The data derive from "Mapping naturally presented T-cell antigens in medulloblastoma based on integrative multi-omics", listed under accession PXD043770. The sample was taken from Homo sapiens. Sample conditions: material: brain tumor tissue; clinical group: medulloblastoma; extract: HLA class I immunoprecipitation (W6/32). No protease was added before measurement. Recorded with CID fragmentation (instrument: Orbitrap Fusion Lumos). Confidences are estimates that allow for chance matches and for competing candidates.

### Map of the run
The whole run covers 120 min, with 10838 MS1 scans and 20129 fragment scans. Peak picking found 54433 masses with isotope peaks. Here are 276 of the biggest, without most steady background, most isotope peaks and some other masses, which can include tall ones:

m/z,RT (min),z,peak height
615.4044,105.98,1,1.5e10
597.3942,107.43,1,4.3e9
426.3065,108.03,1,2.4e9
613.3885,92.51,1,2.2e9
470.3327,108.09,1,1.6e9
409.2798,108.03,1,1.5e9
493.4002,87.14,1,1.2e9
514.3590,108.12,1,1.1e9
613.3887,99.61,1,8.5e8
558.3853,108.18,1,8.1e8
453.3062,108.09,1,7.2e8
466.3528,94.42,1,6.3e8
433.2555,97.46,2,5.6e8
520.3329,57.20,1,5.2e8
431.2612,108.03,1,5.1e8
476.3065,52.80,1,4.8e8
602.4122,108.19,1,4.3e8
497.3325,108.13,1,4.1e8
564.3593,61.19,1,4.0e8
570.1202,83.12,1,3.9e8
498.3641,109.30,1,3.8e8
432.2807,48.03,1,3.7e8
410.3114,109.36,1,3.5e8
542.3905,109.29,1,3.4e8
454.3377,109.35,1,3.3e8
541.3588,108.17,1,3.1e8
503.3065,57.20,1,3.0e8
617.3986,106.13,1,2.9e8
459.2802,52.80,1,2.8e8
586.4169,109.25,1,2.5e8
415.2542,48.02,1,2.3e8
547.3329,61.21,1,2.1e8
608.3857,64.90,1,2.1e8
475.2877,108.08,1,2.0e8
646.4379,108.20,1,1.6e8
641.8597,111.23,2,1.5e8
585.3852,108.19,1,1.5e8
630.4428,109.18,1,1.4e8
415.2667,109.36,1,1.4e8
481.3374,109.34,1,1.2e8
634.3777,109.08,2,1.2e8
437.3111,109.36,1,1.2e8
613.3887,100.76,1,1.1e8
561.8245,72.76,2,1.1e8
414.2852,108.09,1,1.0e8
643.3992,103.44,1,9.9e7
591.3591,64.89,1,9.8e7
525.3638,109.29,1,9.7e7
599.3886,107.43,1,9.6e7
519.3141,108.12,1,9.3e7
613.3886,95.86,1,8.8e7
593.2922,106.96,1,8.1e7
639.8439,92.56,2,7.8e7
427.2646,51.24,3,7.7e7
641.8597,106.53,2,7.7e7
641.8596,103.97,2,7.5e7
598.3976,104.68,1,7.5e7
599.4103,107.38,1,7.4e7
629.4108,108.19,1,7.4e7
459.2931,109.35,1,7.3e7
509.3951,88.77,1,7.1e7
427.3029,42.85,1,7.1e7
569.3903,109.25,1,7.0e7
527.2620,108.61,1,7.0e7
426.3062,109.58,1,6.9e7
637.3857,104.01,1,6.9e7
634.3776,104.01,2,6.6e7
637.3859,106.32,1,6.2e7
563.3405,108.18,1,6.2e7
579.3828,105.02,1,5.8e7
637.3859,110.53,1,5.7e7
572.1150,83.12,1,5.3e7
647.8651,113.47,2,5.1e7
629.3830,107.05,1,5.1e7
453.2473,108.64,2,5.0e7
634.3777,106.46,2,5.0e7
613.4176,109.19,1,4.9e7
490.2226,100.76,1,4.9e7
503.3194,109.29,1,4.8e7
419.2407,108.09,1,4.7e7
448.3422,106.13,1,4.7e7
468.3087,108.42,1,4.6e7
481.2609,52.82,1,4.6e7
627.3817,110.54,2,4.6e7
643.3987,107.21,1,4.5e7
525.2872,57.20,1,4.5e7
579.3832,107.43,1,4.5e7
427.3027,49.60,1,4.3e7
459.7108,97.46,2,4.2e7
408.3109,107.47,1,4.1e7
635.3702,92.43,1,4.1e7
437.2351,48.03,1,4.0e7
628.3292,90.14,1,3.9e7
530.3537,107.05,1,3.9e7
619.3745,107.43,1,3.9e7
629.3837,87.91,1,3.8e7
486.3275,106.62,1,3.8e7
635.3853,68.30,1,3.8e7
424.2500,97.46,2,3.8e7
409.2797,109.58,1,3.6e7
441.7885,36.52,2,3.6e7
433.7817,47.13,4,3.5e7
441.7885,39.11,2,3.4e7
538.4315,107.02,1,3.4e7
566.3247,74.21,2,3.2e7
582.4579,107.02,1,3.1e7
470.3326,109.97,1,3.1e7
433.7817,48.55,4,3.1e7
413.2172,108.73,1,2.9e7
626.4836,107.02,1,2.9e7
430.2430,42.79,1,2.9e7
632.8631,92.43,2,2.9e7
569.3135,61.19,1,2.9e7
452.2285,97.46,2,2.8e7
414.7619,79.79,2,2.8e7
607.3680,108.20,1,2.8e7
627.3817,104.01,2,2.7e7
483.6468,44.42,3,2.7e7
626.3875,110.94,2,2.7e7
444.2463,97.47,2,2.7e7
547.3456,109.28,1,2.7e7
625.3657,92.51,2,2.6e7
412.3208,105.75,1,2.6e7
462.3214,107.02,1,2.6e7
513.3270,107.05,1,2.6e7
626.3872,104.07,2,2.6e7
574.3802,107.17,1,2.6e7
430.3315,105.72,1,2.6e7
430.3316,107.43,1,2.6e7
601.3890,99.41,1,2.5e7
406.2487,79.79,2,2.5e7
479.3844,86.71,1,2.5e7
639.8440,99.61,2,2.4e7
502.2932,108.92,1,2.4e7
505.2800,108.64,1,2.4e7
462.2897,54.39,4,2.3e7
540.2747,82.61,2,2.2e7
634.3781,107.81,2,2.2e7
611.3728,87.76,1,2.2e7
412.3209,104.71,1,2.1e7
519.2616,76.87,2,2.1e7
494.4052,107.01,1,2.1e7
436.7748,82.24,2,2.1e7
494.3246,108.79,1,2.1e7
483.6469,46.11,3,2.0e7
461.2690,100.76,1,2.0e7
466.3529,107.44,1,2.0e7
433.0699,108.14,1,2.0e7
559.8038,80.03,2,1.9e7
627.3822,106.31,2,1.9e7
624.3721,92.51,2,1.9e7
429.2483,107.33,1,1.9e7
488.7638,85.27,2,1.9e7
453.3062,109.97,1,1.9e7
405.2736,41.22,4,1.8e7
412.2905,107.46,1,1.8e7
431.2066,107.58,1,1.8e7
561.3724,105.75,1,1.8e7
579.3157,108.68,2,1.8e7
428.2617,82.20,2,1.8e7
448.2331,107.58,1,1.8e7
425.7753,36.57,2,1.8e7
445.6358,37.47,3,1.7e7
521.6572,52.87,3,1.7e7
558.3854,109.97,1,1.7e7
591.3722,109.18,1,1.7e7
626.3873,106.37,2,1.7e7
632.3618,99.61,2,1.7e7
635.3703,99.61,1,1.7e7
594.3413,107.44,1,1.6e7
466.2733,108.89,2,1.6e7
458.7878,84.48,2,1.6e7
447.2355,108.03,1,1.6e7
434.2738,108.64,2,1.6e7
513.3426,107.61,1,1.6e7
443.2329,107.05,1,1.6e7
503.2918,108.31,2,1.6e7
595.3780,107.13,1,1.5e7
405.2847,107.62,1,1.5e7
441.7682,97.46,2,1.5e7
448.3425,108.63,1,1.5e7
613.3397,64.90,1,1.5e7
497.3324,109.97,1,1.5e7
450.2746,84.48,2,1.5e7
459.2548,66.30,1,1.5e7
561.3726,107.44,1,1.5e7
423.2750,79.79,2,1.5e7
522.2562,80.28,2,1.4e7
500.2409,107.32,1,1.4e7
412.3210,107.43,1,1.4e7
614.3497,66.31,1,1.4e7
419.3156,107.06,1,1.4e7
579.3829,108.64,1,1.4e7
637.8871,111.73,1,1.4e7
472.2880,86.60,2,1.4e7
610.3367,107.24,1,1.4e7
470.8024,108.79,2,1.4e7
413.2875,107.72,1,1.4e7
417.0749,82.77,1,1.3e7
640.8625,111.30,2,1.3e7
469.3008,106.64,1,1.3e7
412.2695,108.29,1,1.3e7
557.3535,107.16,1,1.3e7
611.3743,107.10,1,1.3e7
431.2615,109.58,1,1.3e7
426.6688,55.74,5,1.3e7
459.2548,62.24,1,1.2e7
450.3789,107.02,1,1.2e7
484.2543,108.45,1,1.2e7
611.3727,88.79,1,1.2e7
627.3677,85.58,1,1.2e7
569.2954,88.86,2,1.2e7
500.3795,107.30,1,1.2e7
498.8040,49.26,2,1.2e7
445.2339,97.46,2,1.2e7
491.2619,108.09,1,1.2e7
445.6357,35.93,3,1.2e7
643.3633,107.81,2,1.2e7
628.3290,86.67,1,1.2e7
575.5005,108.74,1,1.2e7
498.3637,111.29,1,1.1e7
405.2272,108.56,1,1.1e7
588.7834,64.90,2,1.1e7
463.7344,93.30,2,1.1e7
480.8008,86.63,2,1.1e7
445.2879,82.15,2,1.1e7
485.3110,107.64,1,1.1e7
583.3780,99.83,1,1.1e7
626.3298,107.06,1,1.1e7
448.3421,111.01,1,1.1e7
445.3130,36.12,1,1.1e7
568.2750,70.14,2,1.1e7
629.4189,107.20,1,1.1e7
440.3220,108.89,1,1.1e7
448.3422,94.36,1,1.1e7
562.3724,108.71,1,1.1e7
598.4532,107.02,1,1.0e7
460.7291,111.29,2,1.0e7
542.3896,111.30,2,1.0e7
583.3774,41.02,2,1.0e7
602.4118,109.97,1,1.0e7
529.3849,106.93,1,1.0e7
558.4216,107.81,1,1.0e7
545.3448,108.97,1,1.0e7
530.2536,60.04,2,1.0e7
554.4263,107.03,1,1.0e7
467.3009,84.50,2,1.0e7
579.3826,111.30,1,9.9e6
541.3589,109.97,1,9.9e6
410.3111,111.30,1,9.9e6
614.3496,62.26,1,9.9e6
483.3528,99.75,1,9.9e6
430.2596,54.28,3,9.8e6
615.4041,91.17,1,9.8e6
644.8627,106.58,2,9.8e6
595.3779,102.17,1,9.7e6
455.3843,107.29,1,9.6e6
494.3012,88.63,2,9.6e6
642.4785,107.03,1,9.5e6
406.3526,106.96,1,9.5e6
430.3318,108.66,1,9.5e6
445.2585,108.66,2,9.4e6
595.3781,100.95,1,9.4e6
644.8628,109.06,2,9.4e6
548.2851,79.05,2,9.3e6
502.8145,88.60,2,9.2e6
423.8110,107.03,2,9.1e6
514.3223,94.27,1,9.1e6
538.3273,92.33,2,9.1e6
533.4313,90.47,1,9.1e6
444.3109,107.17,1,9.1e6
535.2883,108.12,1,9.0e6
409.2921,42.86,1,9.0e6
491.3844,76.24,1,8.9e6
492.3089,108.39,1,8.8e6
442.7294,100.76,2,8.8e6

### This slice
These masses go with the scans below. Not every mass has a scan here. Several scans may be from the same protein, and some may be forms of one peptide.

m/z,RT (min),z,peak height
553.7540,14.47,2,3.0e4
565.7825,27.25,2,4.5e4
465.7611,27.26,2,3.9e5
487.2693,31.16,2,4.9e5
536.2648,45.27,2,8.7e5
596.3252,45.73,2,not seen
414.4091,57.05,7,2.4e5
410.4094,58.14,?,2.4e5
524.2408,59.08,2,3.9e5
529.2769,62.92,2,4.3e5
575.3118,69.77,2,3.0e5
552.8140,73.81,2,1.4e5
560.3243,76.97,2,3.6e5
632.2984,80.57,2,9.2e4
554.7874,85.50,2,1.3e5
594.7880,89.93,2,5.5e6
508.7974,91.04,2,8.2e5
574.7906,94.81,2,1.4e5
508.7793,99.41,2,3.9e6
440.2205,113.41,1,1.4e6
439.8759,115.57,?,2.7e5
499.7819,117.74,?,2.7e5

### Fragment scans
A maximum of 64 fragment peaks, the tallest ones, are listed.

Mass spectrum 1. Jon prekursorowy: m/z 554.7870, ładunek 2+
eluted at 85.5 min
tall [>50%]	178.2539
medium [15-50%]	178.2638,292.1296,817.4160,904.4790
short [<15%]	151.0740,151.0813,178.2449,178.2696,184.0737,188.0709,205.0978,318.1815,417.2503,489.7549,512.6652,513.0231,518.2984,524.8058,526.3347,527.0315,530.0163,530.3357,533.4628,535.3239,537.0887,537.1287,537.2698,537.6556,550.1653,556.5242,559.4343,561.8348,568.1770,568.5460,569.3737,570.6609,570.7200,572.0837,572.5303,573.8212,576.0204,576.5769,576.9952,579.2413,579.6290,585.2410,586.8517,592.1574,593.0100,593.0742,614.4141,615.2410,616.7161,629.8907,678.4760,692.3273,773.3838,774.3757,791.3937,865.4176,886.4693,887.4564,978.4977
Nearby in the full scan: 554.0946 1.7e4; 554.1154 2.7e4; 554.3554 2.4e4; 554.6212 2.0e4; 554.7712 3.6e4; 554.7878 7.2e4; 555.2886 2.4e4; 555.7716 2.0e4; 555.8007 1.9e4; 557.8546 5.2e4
First choice: YQDTALVLW
Confidence in the match: 0.98
Protein: Striated muscle preferentially expressed protein kinase (SPEG, Q15772)
Peak labels:
ion	m/z
b8+	904.4790
b2+	292.1296
y1+	205.0978
b7+	791.3937
b6+	692.3273
y2+	318.1815
b8-NH3+	887.4564
y3+	417.2503
y4+	530.3357
b5+	579.2413
b8-H2O+	886.4693
b7-NH3+	774.3757
b7-H2O+	773.3838

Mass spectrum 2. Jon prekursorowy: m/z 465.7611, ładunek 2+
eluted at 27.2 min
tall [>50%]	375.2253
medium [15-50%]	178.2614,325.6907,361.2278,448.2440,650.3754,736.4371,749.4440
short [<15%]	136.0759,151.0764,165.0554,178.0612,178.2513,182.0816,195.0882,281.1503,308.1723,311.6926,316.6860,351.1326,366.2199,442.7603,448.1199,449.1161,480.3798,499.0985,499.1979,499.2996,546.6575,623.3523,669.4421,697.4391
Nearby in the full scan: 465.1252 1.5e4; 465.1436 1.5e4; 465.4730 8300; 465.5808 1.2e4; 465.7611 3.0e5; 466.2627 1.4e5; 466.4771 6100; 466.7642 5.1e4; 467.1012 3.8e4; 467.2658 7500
First choice: GHIRSVVY
Confidence in the match: 0.99
Protein: Ubiquitin carboxyl-terminal hydrolase 10 (USP10, Q14694)
Peak labels:
ion	m/z
b7++	375.2253
b7+	749.4440
b6+	650.3754
b6++	325.6907
y6+	736.4371
y1+	182.0816
y2+	281.1503
y5+	623.3523
b2+	195.0882
b3+	308.1723
immonium Y	136.0759
b6-H2O++	316.6860
b7-H2O++	366.2199

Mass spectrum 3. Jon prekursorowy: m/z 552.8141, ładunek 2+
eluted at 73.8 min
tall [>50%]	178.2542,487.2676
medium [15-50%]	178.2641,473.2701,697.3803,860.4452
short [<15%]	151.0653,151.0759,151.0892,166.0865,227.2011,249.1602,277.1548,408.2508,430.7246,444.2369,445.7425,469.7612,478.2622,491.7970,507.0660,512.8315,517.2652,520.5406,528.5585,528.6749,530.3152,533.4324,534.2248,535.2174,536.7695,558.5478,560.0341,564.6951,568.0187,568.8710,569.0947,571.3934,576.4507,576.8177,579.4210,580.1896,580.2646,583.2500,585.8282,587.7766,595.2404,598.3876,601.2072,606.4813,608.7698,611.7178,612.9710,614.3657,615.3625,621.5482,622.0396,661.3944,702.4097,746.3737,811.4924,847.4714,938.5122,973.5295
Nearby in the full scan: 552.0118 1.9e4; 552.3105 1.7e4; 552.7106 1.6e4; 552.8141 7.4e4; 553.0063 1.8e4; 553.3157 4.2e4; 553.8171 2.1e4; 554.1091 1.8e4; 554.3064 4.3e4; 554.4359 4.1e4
First choice: TRWPGVYLL
Confidence in the match: 0.99
Protein: SEC14-like protein 5 (SEC14L5, O43304)
Peak labels:
ion	m/z
b8++	487.2676
b6+	697.3803
b7+	860.4452
y3+	408.2508
b3+	444.2369
y6+	661.3944
y7+	847.4714
b8+	973.5295
b8-H2O++	478.2622
b7++	430.7246

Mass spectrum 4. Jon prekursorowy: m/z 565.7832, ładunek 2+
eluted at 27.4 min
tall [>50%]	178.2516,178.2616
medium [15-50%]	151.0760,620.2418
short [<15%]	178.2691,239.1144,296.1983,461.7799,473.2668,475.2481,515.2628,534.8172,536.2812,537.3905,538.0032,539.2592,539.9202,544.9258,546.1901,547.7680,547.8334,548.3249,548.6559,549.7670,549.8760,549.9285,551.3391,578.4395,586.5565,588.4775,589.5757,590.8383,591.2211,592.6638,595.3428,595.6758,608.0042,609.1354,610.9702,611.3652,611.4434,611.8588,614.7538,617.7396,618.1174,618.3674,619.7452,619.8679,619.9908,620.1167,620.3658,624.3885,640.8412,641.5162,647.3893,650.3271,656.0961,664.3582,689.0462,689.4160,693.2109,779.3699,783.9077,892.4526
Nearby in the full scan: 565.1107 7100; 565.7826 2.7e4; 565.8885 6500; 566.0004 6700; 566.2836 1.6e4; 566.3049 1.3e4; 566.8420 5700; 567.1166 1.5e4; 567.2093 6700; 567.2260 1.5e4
First choice: THLENPTRY
Confidence in the match: 0.90
Protein: Transcription factor E3 (TFE3, P19532)
Peak labels:
ion	m/z
y7+	892.4526
b2+	239.1144
y6+	779.3699
y5+	650.3271
y4+	536.2812
b8++	475.2481
y8++	515.2628

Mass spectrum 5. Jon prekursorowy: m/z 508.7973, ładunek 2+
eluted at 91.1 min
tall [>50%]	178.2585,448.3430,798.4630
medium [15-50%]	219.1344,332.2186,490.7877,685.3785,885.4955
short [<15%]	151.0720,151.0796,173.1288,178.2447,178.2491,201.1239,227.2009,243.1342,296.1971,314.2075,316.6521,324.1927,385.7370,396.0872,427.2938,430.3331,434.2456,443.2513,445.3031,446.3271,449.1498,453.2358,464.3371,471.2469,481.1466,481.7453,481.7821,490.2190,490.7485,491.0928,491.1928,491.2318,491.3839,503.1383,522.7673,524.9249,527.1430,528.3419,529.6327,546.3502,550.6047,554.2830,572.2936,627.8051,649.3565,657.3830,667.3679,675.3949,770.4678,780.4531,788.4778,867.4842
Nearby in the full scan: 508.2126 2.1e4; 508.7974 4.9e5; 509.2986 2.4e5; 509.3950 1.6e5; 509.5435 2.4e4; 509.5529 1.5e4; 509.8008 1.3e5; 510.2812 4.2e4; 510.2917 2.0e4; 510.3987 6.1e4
First choice: EVIETLLSL
Confidence in the match: 0.99
Protein: 26S proteasome non-ATPase regulatory subunit 12 (PSMD12, O00232)
Peak labels:
ion	m/z
b7+	798.4630
y2+	219.1344
b6+	685.3785
b8+	885.4955
y3+	332.2186
b7-H2O+	780.4531
b8-H2O+	867.4842
y5+	546.3502
b6-H2O+	667.3679
y6+	675.3949
a4+	443.2513
y4+	445.3031
b4-H2O+	453.2358
b3-H2O+	324.1927
a2+	201.1239
b5+	572.2936
b4+	471.2469
y6-H2O+	657.3830
b5-H2O+	554.2830
y5-H2O+	528.3419
y7+	788.4778
y4-H2O+	427.2938
y7-H2O+	770.4678
int(IE)	243.1342
a3+	314.2075

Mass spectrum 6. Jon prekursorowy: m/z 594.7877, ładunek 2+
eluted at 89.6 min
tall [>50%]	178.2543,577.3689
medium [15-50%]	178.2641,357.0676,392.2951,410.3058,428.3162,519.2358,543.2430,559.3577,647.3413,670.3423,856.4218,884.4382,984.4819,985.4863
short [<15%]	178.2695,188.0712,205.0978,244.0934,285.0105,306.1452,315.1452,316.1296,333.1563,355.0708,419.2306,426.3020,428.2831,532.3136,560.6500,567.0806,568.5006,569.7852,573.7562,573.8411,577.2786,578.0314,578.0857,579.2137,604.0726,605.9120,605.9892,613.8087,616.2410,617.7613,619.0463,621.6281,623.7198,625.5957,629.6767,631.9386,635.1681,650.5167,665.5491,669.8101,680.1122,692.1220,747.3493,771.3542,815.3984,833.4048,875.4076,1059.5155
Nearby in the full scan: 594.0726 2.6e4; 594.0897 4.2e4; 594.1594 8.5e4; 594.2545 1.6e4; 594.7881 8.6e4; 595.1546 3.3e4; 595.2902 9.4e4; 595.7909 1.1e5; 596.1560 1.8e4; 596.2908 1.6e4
First choice: EAIQDLWQW
Confidence in the match: 0.98
Protein: Nucleophosmin (NPM1, P06748)
Peak labels:
ion	m/z
b6+	670.3423
y3+	519.2358
b8+ M+1	985.4863
b8+	984.4819
b7+	856.4218
y2+	333.1563
y1+	205.0978
y2-H2O+	315.1452
y5+	747.3493
y2-NH3+	316.1296
y6+	875.4076

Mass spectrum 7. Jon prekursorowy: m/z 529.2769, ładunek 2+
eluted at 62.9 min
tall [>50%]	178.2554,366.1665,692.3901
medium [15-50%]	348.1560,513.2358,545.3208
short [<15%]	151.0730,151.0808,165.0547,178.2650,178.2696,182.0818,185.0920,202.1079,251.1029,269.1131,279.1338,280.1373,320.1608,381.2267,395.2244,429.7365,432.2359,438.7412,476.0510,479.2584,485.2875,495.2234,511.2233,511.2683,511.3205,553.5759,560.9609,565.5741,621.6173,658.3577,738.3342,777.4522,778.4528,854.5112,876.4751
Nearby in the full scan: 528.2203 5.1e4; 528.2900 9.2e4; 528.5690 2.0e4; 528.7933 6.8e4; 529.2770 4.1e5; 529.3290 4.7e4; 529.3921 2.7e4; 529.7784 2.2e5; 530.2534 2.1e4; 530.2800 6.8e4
First choice: GRAFIFPSY
Confidence in the match: 0.99
Protein: Zinc finger protein 564 (ZNF564, Q8TBZ8)
Peak labels:
ion	m/z
b6+	692.3901
y3+	366.1665
b5+	545.3208
y4+	513.2358
y3-H2O+	348.1560
b8+	876.4751
b7++	395.2244
b8++	438.7412
y4-H2O+	495.2234
y1+	182.0818
b4+	432.2359
int(PS)	185.0920
y2+	269.1131
y2-H2O+	251.1029
b8-H2O++	429.7365

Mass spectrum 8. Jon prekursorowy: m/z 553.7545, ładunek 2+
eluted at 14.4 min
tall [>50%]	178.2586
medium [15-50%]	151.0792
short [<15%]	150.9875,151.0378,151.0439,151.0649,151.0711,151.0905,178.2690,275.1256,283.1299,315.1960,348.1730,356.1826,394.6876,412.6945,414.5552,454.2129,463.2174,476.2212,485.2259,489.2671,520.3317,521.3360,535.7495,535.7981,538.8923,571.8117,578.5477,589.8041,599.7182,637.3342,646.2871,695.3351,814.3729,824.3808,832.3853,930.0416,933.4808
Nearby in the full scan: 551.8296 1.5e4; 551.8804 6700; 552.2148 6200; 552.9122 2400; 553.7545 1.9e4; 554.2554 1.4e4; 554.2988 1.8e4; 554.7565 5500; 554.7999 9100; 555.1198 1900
First choice: HHVSPHETY
Confidence in the match: 0.99
Protein: Plasmanylethanolamine desaturase 1 (PEDS1, A5PLL7)
Peak labels:
ion	m/z
b8++	463.2174
y7+	832.3853
b2+	275.1256
b7++	412.6945
y8-H2O++	476.2212
y8++	485.2259
b8-H2O++	454.2129
b6+	695.3351
b7+	824.3808
y5+	646.2871
y2+	283.1299
y7-H2O+	814.3729
b6++	348.1730
b3-H2O+	356.1826

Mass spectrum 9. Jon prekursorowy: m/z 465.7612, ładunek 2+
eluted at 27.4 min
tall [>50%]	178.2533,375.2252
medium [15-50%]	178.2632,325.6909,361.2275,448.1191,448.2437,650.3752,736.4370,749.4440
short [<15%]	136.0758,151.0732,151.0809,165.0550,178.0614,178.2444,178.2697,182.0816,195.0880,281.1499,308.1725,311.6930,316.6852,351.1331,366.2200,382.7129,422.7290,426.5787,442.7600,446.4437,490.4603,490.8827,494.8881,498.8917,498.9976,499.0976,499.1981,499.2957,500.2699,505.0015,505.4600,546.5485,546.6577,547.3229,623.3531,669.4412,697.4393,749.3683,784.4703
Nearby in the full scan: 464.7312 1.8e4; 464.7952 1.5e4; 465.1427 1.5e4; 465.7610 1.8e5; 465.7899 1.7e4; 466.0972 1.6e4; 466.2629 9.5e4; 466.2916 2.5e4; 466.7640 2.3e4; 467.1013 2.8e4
Same precursor as scan 2 and at about the same time. Recurring here: that scan's b6+, b6++, b7+, b7++, y1+, y2+, y5+ and y6+.
First choice: GHIRSVVY
Confidence in the match: 0.98
Protein: Ubiquitin carboxyl-terminal hydrolase 10 (USP10, Q14694)
Peak labels:
ion	m/z
b7++	375.2252
b7+	749.4440
b6+	650.3752
y6+	736.4370
b6++	325.6909
y1+	182.0816
y2+	281.1499
y5+	623.3531
b2+	195.0880
b3+	308.1725
b7-H2O++	366.2200
immonium Y	136.0758
b6-H2O++	316.6852

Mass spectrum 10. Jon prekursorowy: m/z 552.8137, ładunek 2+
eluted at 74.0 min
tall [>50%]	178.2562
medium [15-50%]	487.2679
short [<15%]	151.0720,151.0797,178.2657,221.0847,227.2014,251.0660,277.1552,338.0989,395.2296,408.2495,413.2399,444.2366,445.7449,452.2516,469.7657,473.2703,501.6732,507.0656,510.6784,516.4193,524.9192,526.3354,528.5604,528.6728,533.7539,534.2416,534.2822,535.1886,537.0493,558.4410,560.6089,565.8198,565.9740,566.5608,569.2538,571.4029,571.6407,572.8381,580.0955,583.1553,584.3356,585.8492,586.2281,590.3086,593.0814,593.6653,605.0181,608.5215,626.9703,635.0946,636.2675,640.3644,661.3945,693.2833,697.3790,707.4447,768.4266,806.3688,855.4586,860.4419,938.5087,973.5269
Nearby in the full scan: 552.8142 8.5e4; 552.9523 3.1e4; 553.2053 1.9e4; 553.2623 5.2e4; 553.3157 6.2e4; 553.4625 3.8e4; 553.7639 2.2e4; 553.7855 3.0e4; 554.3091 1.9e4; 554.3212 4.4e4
Same precursor as scan 3 and at about the same time. The peaks in common include scan 3's b3+, b6+, b7+, b8+, b8++, y3+ and y6+.
First choice: TRWPGVYLL
Confidence in the match: 0.90
Protein: SEC14-like protein 5 (SEC14L5, O43304)
Peak labels:
ion	m/z
b8++	487.2679
b6+	697.3790
b7+	860.4419
y3+	408.2495
y6+	661.3945
b3+	444.2366
b8+	973.5269

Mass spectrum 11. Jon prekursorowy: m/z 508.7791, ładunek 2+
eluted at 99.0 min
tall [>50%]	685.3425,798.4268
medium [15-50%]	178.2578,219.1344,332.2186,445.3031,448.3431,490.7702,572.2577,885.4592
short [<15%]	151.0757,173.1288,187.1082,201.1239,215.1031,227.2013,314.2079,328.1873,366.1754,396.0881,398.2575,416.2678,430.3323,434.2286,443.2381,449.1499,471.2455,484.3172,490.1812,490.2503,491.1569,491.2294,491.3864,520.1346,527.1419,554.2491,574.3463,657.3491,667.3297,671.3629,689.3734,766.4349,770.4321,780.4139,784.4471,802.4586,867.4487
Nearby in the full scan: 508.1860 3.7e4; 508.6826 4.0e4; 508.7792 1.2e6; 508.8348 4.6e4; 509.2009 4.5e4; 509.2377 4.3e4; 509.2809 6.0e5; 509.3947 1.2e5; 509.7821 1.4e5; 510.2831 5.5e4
First choice: DVIDEIISL
Confidence in the match: 0.99
Protein: Transcription factor E3 (TFE3, P19532)
Peak labels:
ion	m/z
b7+	798.4268
b6+	685.3425
y2+	219.1344
y3+	332.2186
b5+	572.2577
y4+	445.3031
b8+	885.4592
y7+	802.4586
y2-H2O+	201.1239
a2+	187.1082
y6+	689.3734
b8-H2O+	867.4487
b2+	215.1031
b3+	328.1873
y7-H2O+	784.4471
b7-H2O+	780.4139
b6-H2O+	667.3297
a7+	770.4321
y5+	574.3463
a6+	657.3491
y3-H2O+	314.2079
y6-H2O+	671.3629
int(IDEI)	471.2455
b5-H2O+	554.2491

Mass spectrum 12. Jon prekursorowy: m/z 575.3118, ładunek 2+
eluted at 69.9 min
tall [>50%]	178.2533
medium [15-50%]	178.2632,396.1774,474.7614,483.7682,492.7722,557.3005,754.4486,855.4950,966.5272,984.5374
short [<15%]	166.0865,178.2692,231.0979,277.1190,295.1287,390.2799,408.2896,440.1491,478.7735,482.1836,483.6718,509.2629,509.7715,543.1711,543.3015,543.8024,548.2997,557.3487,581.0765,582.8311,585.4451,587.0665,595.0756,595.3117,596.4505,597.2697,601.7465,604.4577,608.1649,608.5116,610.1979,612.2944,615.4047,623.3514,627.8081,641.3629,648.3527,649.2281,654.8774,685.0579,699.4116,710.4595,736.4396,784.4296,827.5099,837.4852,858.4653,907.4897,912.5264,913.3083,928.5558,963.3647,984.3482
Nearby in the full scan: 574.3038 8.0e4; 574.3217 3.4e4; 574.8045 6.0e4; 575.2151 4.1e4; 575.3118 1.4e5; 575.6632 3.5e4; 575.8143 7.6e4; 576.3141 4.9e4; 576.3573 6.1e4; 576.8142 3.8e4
First choice: EIRELLTEF
Confidence in the match: 0.99
Protein: Elongation factor Tu, mitochondrial (TUFM, P49411)
Peak labels:
ion	m/z
b6+	754.4486
b7+	855.4950
b8+	984.5374
b8-H2O++	483.7682
b8++	492.7722
b8-H2O+	966.5272
y3+	396.1774
b6-H2O+	736.4396
b7-H2O+	837.4852
y2-H2O+	277.1190
b5+	641.3629
y2+	295.1287
y4+	509.2629
y1+	166.0865
b5-H2O+	623.3514
y7+	907.4897

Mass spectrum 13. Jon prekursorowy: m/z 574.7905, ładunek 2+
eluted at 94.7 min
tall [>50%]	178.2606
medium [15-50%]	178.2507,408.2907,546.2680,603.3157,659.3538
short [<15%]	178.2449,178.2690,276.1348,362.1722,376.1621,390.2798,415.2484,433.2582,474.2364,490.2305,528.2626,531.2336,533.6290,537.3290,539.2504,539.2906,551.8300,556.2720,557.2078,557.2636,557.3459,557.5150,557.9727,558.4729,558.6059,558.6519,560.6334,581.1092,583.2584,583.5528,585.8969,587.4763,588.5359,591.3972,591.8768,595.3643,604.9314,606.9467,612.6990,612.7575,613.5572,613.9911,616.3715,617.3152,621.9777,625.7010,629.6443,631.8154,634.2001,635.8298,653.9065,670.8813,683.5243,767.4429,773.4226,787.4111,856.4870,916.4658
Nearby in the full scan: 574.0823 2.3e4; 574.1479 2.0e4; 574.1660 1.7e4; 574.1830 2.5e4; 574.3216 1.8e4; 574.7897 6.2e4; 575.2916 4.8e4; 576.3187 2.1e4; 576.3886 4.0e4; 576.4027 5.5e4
First choice: DVFQIGLNGW
Confidence in the match: 0.90
Protein: Ubiquitin carboxyl-terminal hydrolase 10 (USP10, Q14694)
Peak labels:
ion	m/z
b5+	603.3157
y5+	546.2680
y6+	659.3538
b4+	490.2305
b7+	773.4226
y3+	376.1621
y7+	787.4111
b3+	362.1722

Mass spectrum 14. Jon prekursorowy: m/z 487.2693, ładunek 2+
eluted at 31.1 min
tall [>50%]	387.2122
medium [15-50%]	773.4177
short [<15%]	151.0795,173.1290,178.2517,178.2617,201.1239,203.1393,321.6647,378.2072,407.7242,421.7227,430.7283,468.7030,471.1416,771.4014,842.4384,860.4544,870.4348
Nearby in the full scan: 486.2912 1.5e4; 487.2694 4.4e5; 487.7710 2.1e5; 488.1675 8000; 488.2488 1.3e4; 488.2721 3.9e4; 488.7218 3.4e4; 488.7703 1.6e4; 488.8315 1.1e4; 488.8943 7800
First choice: ISPSRTEAL
Confidence in the match: 0.98
Protein: HLA class II histocompatibility antigen, DQ beta 1 chain (HLA-DQB1, P01920) (or a close relative)
Peak labels:
ion	m/z
y7++	387.2122
y7+	773.4177
b2+	201.1239
b8++	421.7227
y8++	430.7283
b7+	771.4014
a2+	173.1290
y8+	860.4544
b8+	842.4384
y7-H2O++	378.2072
y2+	203.1393

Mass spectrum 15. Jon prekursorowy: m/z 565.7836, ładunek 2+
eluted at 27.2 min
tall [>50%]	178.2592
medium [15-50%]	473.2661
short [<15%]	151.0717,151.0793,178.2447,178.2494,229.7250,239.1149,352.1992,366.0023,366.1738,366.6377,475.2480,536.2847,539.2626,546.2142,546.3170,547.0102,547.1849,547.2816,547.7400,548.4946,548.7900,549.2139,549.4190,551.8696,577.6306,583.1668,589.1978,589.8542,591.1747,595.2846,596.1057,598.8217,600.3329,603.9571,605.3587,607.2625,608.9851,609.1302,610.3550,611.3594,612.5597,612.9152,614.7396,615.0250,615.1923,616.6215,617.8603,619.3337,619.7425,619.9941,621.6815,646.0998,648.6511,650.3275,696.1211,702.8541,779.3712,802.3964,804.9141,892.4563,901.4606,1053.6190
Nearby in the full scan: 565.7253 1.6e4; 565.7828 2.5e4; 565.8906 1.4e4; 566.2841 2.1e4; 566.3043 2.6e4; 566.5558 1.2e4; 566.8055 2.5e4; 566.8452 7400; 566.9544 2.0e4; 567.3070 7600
The same precursor as scan 4 and at about the same time. Shared peaks include scan 4's b2+, b8++, y4+, y5+, y6+ and y7+.
First choice: THLENPTRY
Confidence in the match: 0.90
Protein: Transcription factor E3 (TFE3, P19532)
Peak labels:
ion	m/z
y7+	892.4563
y5+	650.3275
y6+	779.3712
y4+	536.2847
b2+	239.1149
b8++	475.2480
b5+	595.2846
b3+	352.1992

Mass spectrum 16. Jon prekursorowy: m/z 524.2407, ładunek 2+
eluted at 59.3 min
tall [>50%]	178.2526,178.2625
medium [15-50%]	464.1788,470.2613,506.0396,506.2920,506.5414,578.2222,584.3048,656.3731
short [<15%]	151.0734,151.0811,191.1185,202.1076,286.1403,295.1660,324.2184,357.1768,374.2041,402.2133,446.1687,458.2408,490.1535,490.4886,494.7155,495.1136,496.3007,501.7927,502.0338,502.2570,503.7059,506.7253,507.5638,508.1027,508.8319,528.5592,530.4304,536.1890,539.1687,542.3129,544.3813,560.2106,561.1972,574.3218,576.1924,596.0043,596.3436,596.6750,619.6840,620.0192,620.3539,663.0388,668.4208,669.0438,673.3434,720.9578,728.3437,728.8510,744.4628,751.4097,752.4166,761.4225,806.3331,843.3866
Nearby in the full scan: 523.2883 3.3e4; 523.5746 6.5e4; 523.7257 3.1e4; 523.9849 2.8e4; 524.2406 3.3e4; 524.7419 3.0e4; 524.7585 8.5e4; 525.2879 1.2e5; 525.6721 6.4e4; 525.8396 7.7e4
First choice: AVADLNSDGW
Confidence in the match: 0.99
Protein: Integrin alpha-7 (ITGA7, Q13683)
Peak labels:
ion	m/z
b6+	584.3048
y4+	464.1788
b5+	470.2613
y5+	578.2222
b4+	357.1768
y4-H2O+	446.1687
y5-H2O+	560.2106
b9+	843.3866
int(VAD)	286.1403
y7+	806.3331
y5-NH3+	561.1972

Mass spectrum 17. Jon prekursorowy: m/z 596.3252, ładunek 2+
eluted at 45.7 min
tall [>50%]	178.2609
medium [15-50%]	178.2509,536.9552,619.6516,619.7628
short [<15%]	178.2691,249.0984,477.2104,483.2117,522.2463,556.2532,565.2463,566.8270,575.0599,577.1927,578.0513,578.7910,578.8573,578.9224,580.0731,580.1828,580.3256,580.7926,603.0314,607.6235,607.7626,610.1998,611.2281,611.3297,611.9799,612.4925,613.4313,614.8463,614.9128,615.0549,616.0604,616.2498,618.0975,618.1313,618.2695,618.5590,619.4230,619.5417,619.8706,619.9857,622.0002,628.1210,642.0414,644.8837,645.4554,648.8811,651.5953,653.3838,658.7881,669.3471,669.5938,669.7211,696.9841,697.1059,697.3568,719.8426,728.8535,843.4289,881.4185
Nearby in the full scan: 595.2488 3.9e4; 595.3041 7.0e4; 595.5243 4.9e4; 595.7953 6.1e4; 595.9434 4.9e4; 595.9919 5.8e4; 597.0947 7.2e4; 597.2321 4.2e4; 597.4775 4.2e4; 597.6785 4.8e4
First choice: none found

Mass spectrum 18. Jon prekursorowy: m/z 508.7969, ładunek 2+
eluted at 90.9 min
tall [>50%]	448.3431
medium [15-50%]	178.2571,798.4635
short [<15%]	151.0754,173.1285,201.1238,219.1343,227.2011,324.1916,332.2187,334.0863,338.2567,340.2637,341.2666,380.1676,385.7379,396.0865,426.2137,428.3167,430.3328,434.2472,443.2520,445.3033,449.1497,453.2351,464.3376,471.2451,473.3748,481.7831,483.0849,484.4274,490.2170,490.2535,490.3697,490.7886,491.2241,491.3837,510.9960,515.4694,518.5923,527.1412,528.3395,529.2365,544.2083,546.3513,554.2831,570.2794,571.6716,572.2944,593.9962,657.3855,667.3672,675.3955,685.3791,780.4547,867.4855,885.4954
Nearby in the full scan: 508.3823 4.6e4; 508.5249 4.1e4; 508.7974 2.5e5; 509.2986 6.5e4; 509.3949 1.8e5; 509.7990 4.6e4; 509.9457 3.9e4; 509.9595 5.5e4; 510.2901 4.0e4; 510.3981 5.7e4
Same precursor as scan 5 and at about the same time. Shared peaks include that scan's b6+, b7+, b8+, y2+, y3+, y4+, y5+ and y6+.
First choice: EVIETLLSL
Confidence in the match: 0.99
Protein: 26S proteasome non-ATPase regulatory subunit 12 (PSMD12, O00232)
Peak labels:
ion	m/z
b7+	798.4635
b8+	885.4954
y2+	219.1343
b6+	685.3791
y3+	332.2187
b8-H2O+	867.4855
b7-H2O+	780.4547
y5+	546.3513
y4+	445.3033
y6+	675.3955
a2+	201.1238
b6-H2O+	667.3672
y5-H2O+	528.3395
b4-H2O+	453.2351
b3-H2O+	324.1916
a4+	443.2520
b5+	572.2944
b4+	471.2451
b5-H2O+	554.2831
y6-H2O+	657.3855

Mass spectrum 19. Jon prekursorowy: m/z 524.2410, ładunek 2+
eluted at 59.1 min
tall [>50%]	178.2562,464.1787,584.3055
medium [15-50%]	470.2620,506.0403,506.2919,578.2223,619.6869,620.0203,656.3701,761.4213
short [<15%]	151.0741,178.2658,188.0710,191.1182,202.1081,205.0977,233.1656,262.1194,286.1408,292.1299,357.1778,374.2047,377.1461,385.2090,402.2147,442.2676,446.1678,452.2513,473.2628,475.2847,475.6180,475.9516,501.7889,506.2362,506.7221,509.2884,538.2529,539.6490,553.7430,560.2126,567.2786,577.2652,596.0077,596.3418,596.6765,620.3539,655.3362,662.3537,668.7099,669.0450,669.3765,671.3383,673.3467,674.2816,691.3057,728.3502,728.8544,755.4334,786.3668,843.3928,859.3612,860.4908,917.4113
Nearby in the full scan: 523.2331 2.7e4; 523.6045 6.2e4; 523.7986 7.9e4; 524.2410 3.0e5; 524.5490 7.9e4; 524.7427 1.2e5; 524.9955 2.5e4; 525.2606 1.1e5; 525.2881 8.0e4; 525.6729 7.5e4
Same precursor as scan 16 and at about the same time. The peaks in common include scan 16's b4+, b5+, b6+, b9+, y4+ and y5+.
First choice: AVADLNSDGW
Confidence in the match: 0.98
Protein: Integrin alpha-7 (ITGA7, Q13683)
Peak labels:
ion	m/z
b6+	584.3055
y4+	464.1787
b5+	470.2620
y5+	578.2223
b4+	357.1778
y5-H2O+	560.2126
y4-H2O+	446.1678
b6-NH3+	567.2786
int(VAD)	286.1408
y6+	691.3057
b9+	843.3928
y6-NH3+	674.2816
y1+	205.0977
b7+	671.3383
y2+	262.1194
b8+	786.3668
y3+	377.1461
a5+	442.2676
b5-H2O+	452.2513
y8-H2O+	859.3612

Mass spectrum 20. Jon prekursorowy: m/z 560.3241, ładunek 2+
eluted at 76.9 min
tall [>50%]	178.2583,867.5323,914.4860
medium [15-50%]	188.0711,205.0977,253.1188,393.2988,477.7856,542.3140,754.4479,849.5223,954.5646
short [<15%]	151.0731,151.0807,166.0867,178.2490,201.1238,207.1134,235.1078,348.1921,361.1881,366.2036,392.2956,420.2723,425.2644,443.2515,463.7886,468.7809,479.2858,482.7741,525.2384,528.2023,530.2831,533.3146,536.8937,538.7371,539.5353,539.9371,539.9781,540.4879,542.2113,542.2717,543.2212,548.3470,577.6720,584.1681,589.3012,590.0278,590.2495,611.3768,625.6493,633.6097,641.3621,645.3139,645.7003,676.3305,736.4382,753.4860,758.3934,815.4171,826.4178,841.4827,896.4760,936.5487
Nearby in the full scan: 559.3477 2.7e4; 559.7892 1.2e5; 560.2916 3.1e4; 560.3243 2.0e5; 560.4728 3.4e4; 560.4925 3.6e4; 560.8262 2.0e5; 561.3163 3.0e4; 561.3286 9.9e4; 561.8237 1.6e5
First choice: EIREILLSF
Confidence in the match: 0.99
Protein: T-complex protein 11-like protein 2 (TCP11L2, Q8N4U5)
Peak labels:
ion	m/z
b7+	867.5323
y2+	253.1188
b6+	754.4479
b8++	477.7856
b7-H2O+	849.5223
b8+	954.5646
b8-H2O++	468.7809
y3+	366.2036
b8-H2O+	936.5487
b5+	641.3621
b6-H2O+	736.4382
y1+	166.0867
y4+	479.2858
y3-H2O+	348.1921
y2-H2O+	235.1078
b7-H2O++	425.2644
Further peaks fit a co-eluting peptide: TVIESDLGVW/2 at m/z 559.79, with b2+ 201.1238, y1+ 205.0977, y3+ 361.1881, b4+ 443.2515, b5+ 530.2831, y5+ 589.3012, b6+ 645.3139, y6+ 676.3305, b7+ 758.3934, b8+ 815.4171, b9+ 914.4860

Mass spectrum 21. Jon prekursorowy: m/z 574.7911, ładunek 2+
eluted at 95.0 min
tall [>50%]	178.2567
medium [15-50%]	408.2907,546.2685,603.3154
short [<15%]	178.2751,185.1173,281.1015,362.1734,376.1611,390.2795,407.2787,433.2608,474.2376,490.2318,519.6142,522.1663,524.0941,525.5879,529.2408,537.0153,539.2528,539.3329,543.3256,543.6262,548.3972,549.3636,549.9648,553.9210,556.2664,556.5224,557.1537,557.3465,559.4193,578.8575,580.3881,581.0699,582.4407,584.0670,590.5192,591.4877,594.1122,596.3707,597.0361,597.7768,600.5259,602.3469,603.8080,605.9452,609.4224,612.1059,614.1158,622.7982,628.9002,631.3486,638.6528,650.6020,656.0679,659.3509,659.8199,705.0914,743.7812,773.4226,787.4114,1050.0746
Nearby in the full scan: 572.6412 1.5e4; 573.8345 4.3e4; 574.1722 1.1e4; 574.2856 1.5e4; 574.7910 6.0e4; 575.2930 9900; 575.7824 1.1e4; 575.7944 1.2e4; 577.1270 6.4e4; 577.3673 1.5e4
The same precursor as scan 13 and at about the same time. Recurring here: scan 13's b3+, b4+, b5+, b7+, y3+, y5+, y6+ and y7+.
First choice: DVFQIGLNGW
Confidence in the match: 0.90
Protein: Ubiquitin carboxyl-terminal hydrolase 10 (USP10, Q14694)
Peak labels:
ion	m/z
b5+	603.3154
y5+	546.2685
y6+	659.3509
b4+	490.2318
b7+	773.4226
y3+	376.1611
y7+	787.4114
b3+	362.1734
y5-NH3+	529.2408

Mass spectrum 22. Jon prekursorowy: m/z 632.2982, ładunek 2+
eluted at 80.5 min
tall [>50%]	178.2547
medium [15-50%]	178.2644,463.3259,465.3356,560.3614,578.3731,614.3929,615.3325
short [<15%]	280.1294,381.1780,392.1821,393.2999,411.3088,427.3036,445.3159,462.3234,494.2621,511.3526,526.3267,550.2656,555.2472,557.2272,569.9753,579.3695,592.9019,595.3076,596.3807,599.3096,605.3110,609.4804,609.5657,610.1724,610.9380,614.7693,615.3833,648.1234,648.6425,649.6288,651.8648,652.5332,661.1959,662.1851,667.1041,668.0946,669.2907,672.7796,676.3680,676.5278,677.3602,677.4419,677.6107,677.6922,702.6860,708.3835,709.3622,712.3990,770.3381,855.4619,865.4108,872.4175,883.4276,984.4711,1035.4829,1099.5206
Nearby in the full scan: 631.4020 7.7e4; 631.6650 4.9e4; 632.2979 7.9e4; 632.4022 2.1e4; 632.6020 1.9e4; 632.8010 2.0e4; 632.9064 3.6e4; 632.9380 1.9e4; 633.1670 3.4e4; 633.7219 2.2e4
First choice: DLYYNTITNF
Confidence in the match: 0.90
Protein: Helicase-like transcription factor (HLTF, Q14527)
Peak labels:
ion	m/z
y3+	381.1780
b7+	883.4276
b5+	669.2907
b6+	770.3381
b7-H2O+	865.4108
y5+	595.3076
y8+	1035.4829
y4+	494.2621
b4+	555.2472
b3+	392.1821
y7+	872.4175
b8+	984.4711
y2+	280.1294

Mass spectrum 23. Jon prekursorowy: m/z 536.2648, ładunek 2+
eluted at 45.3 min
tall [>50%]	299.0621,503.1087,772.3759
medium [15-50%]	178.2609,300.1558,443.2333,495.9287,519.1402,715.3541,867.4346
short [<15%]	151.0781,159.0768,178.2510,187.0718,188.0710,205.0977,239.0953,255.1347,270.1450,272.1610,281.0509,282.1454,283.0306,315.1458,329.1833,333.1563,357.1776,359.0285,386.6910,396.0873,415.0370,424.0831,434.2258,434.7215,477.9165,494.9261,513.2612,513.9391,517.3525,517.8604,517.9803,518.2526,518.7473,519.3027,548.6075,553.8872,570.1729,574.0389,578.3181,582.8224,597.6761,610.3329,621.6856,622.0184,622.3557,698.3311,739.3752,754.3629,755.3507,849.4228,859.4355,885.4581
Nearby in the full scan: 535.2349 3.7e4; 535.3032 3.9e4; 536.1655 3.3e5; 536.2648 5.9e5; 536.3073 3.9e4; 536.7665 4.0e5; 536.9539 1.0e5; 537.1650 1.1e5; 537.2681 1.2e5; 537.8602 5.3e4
First choice: DAIGPREQW
Confidence in the match: 0.99
Protein: Protein FRG1 (FRG1, Q14331)
Peak labels:
ion	m/z
y6+	772.3759
y7++	443.2333
y5+	715.3541
b8+	867.4346
b3+	300.1558
b4+	357.1776
y6++	386.6910
y6-NH3+	755.3507
y1+	205.0977
b2+	187.0718
y7+	885.4581
a3+	272.1610
a2+	159.0768
b7+	739.3752
b6+	610.3329
b8-H2O+	849.4228
y7-NH3++	434.7215
b3-H2O+	282.1454
y6-H2O+	754.3629
y2-H2O+	315.1458
y5-NH3+	698.3311
a4+	329.1833
y2+	333.1563

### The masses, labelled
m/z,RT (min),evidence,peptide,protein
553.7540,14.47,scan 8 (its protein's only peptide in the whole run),HHVSPHETY,PEDS1 (rests on one peptide)
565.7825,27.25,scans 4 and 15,THLENPTRY,TFE3
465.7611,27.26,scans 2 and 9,GHIRSVVY,USP10
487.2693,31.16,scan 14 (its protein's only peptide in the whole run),ISPSRTEAL,HLA-DQB1 (or a close relative) (rests on one peptide)
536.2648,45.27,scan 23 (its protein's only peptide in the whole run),DAIGPREQW,FRG1 (rests on one peptide)
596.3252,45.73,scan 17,unassigned,-
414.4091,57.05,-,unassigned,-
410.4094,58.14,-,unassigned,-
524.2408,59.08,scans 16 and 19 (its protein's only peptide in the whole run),AVADLNSDGW,ITGA7 (rests on one peptide)
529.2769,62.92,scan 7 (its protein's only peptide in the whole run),GRAFIFPSY,ZNF564 (rests on one peptide)
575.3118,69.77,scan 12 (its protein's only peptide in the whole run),EIRELLTEF,TUFM (rests on one peptide)
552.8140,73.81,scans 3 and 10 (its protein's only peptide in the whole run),TRWPGVYLL,SEC14L5 (rests on one peptide)
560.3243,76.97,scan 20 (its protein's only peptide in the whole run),EIREILLSF,TCP11L2 (rests on one peptide)
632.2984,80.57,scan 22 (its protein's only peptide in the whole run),DLYYNTITNF,HLTF (rests on one peptide)
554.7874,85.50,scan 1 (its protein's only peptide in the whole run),YQDTALVLW,SPEG (rests on one peptide)
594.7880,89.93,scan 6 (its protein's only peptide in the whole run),EAIQDLWQW,NPM1 (rests on one peptide)
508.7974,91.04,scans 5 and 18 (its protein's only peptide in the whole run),EVIETLLSL,PSMD12 (rests on one peptide)
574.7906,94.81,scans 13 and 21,DVFQIGLNGW,USP10
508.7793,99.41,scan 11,DVIDEIISL,TFE3
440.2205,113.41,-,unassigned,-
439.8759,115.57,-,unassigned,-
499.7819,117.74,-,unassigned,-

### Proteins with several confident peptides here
- Scans 2, 9, 13 and 21: 2 peptides of Ubiquitin carboxyl-terminal hydrolase 10 (USP10, Q14694). These scans cover residues 608-615 and 753-762 of its 798 residues.
- Scans 4, 11 and 15: 2 peptides of Transcription factor E3 (TFE3, P19532). These scans cover residues 181-189 and 263-271 of its 575 residues.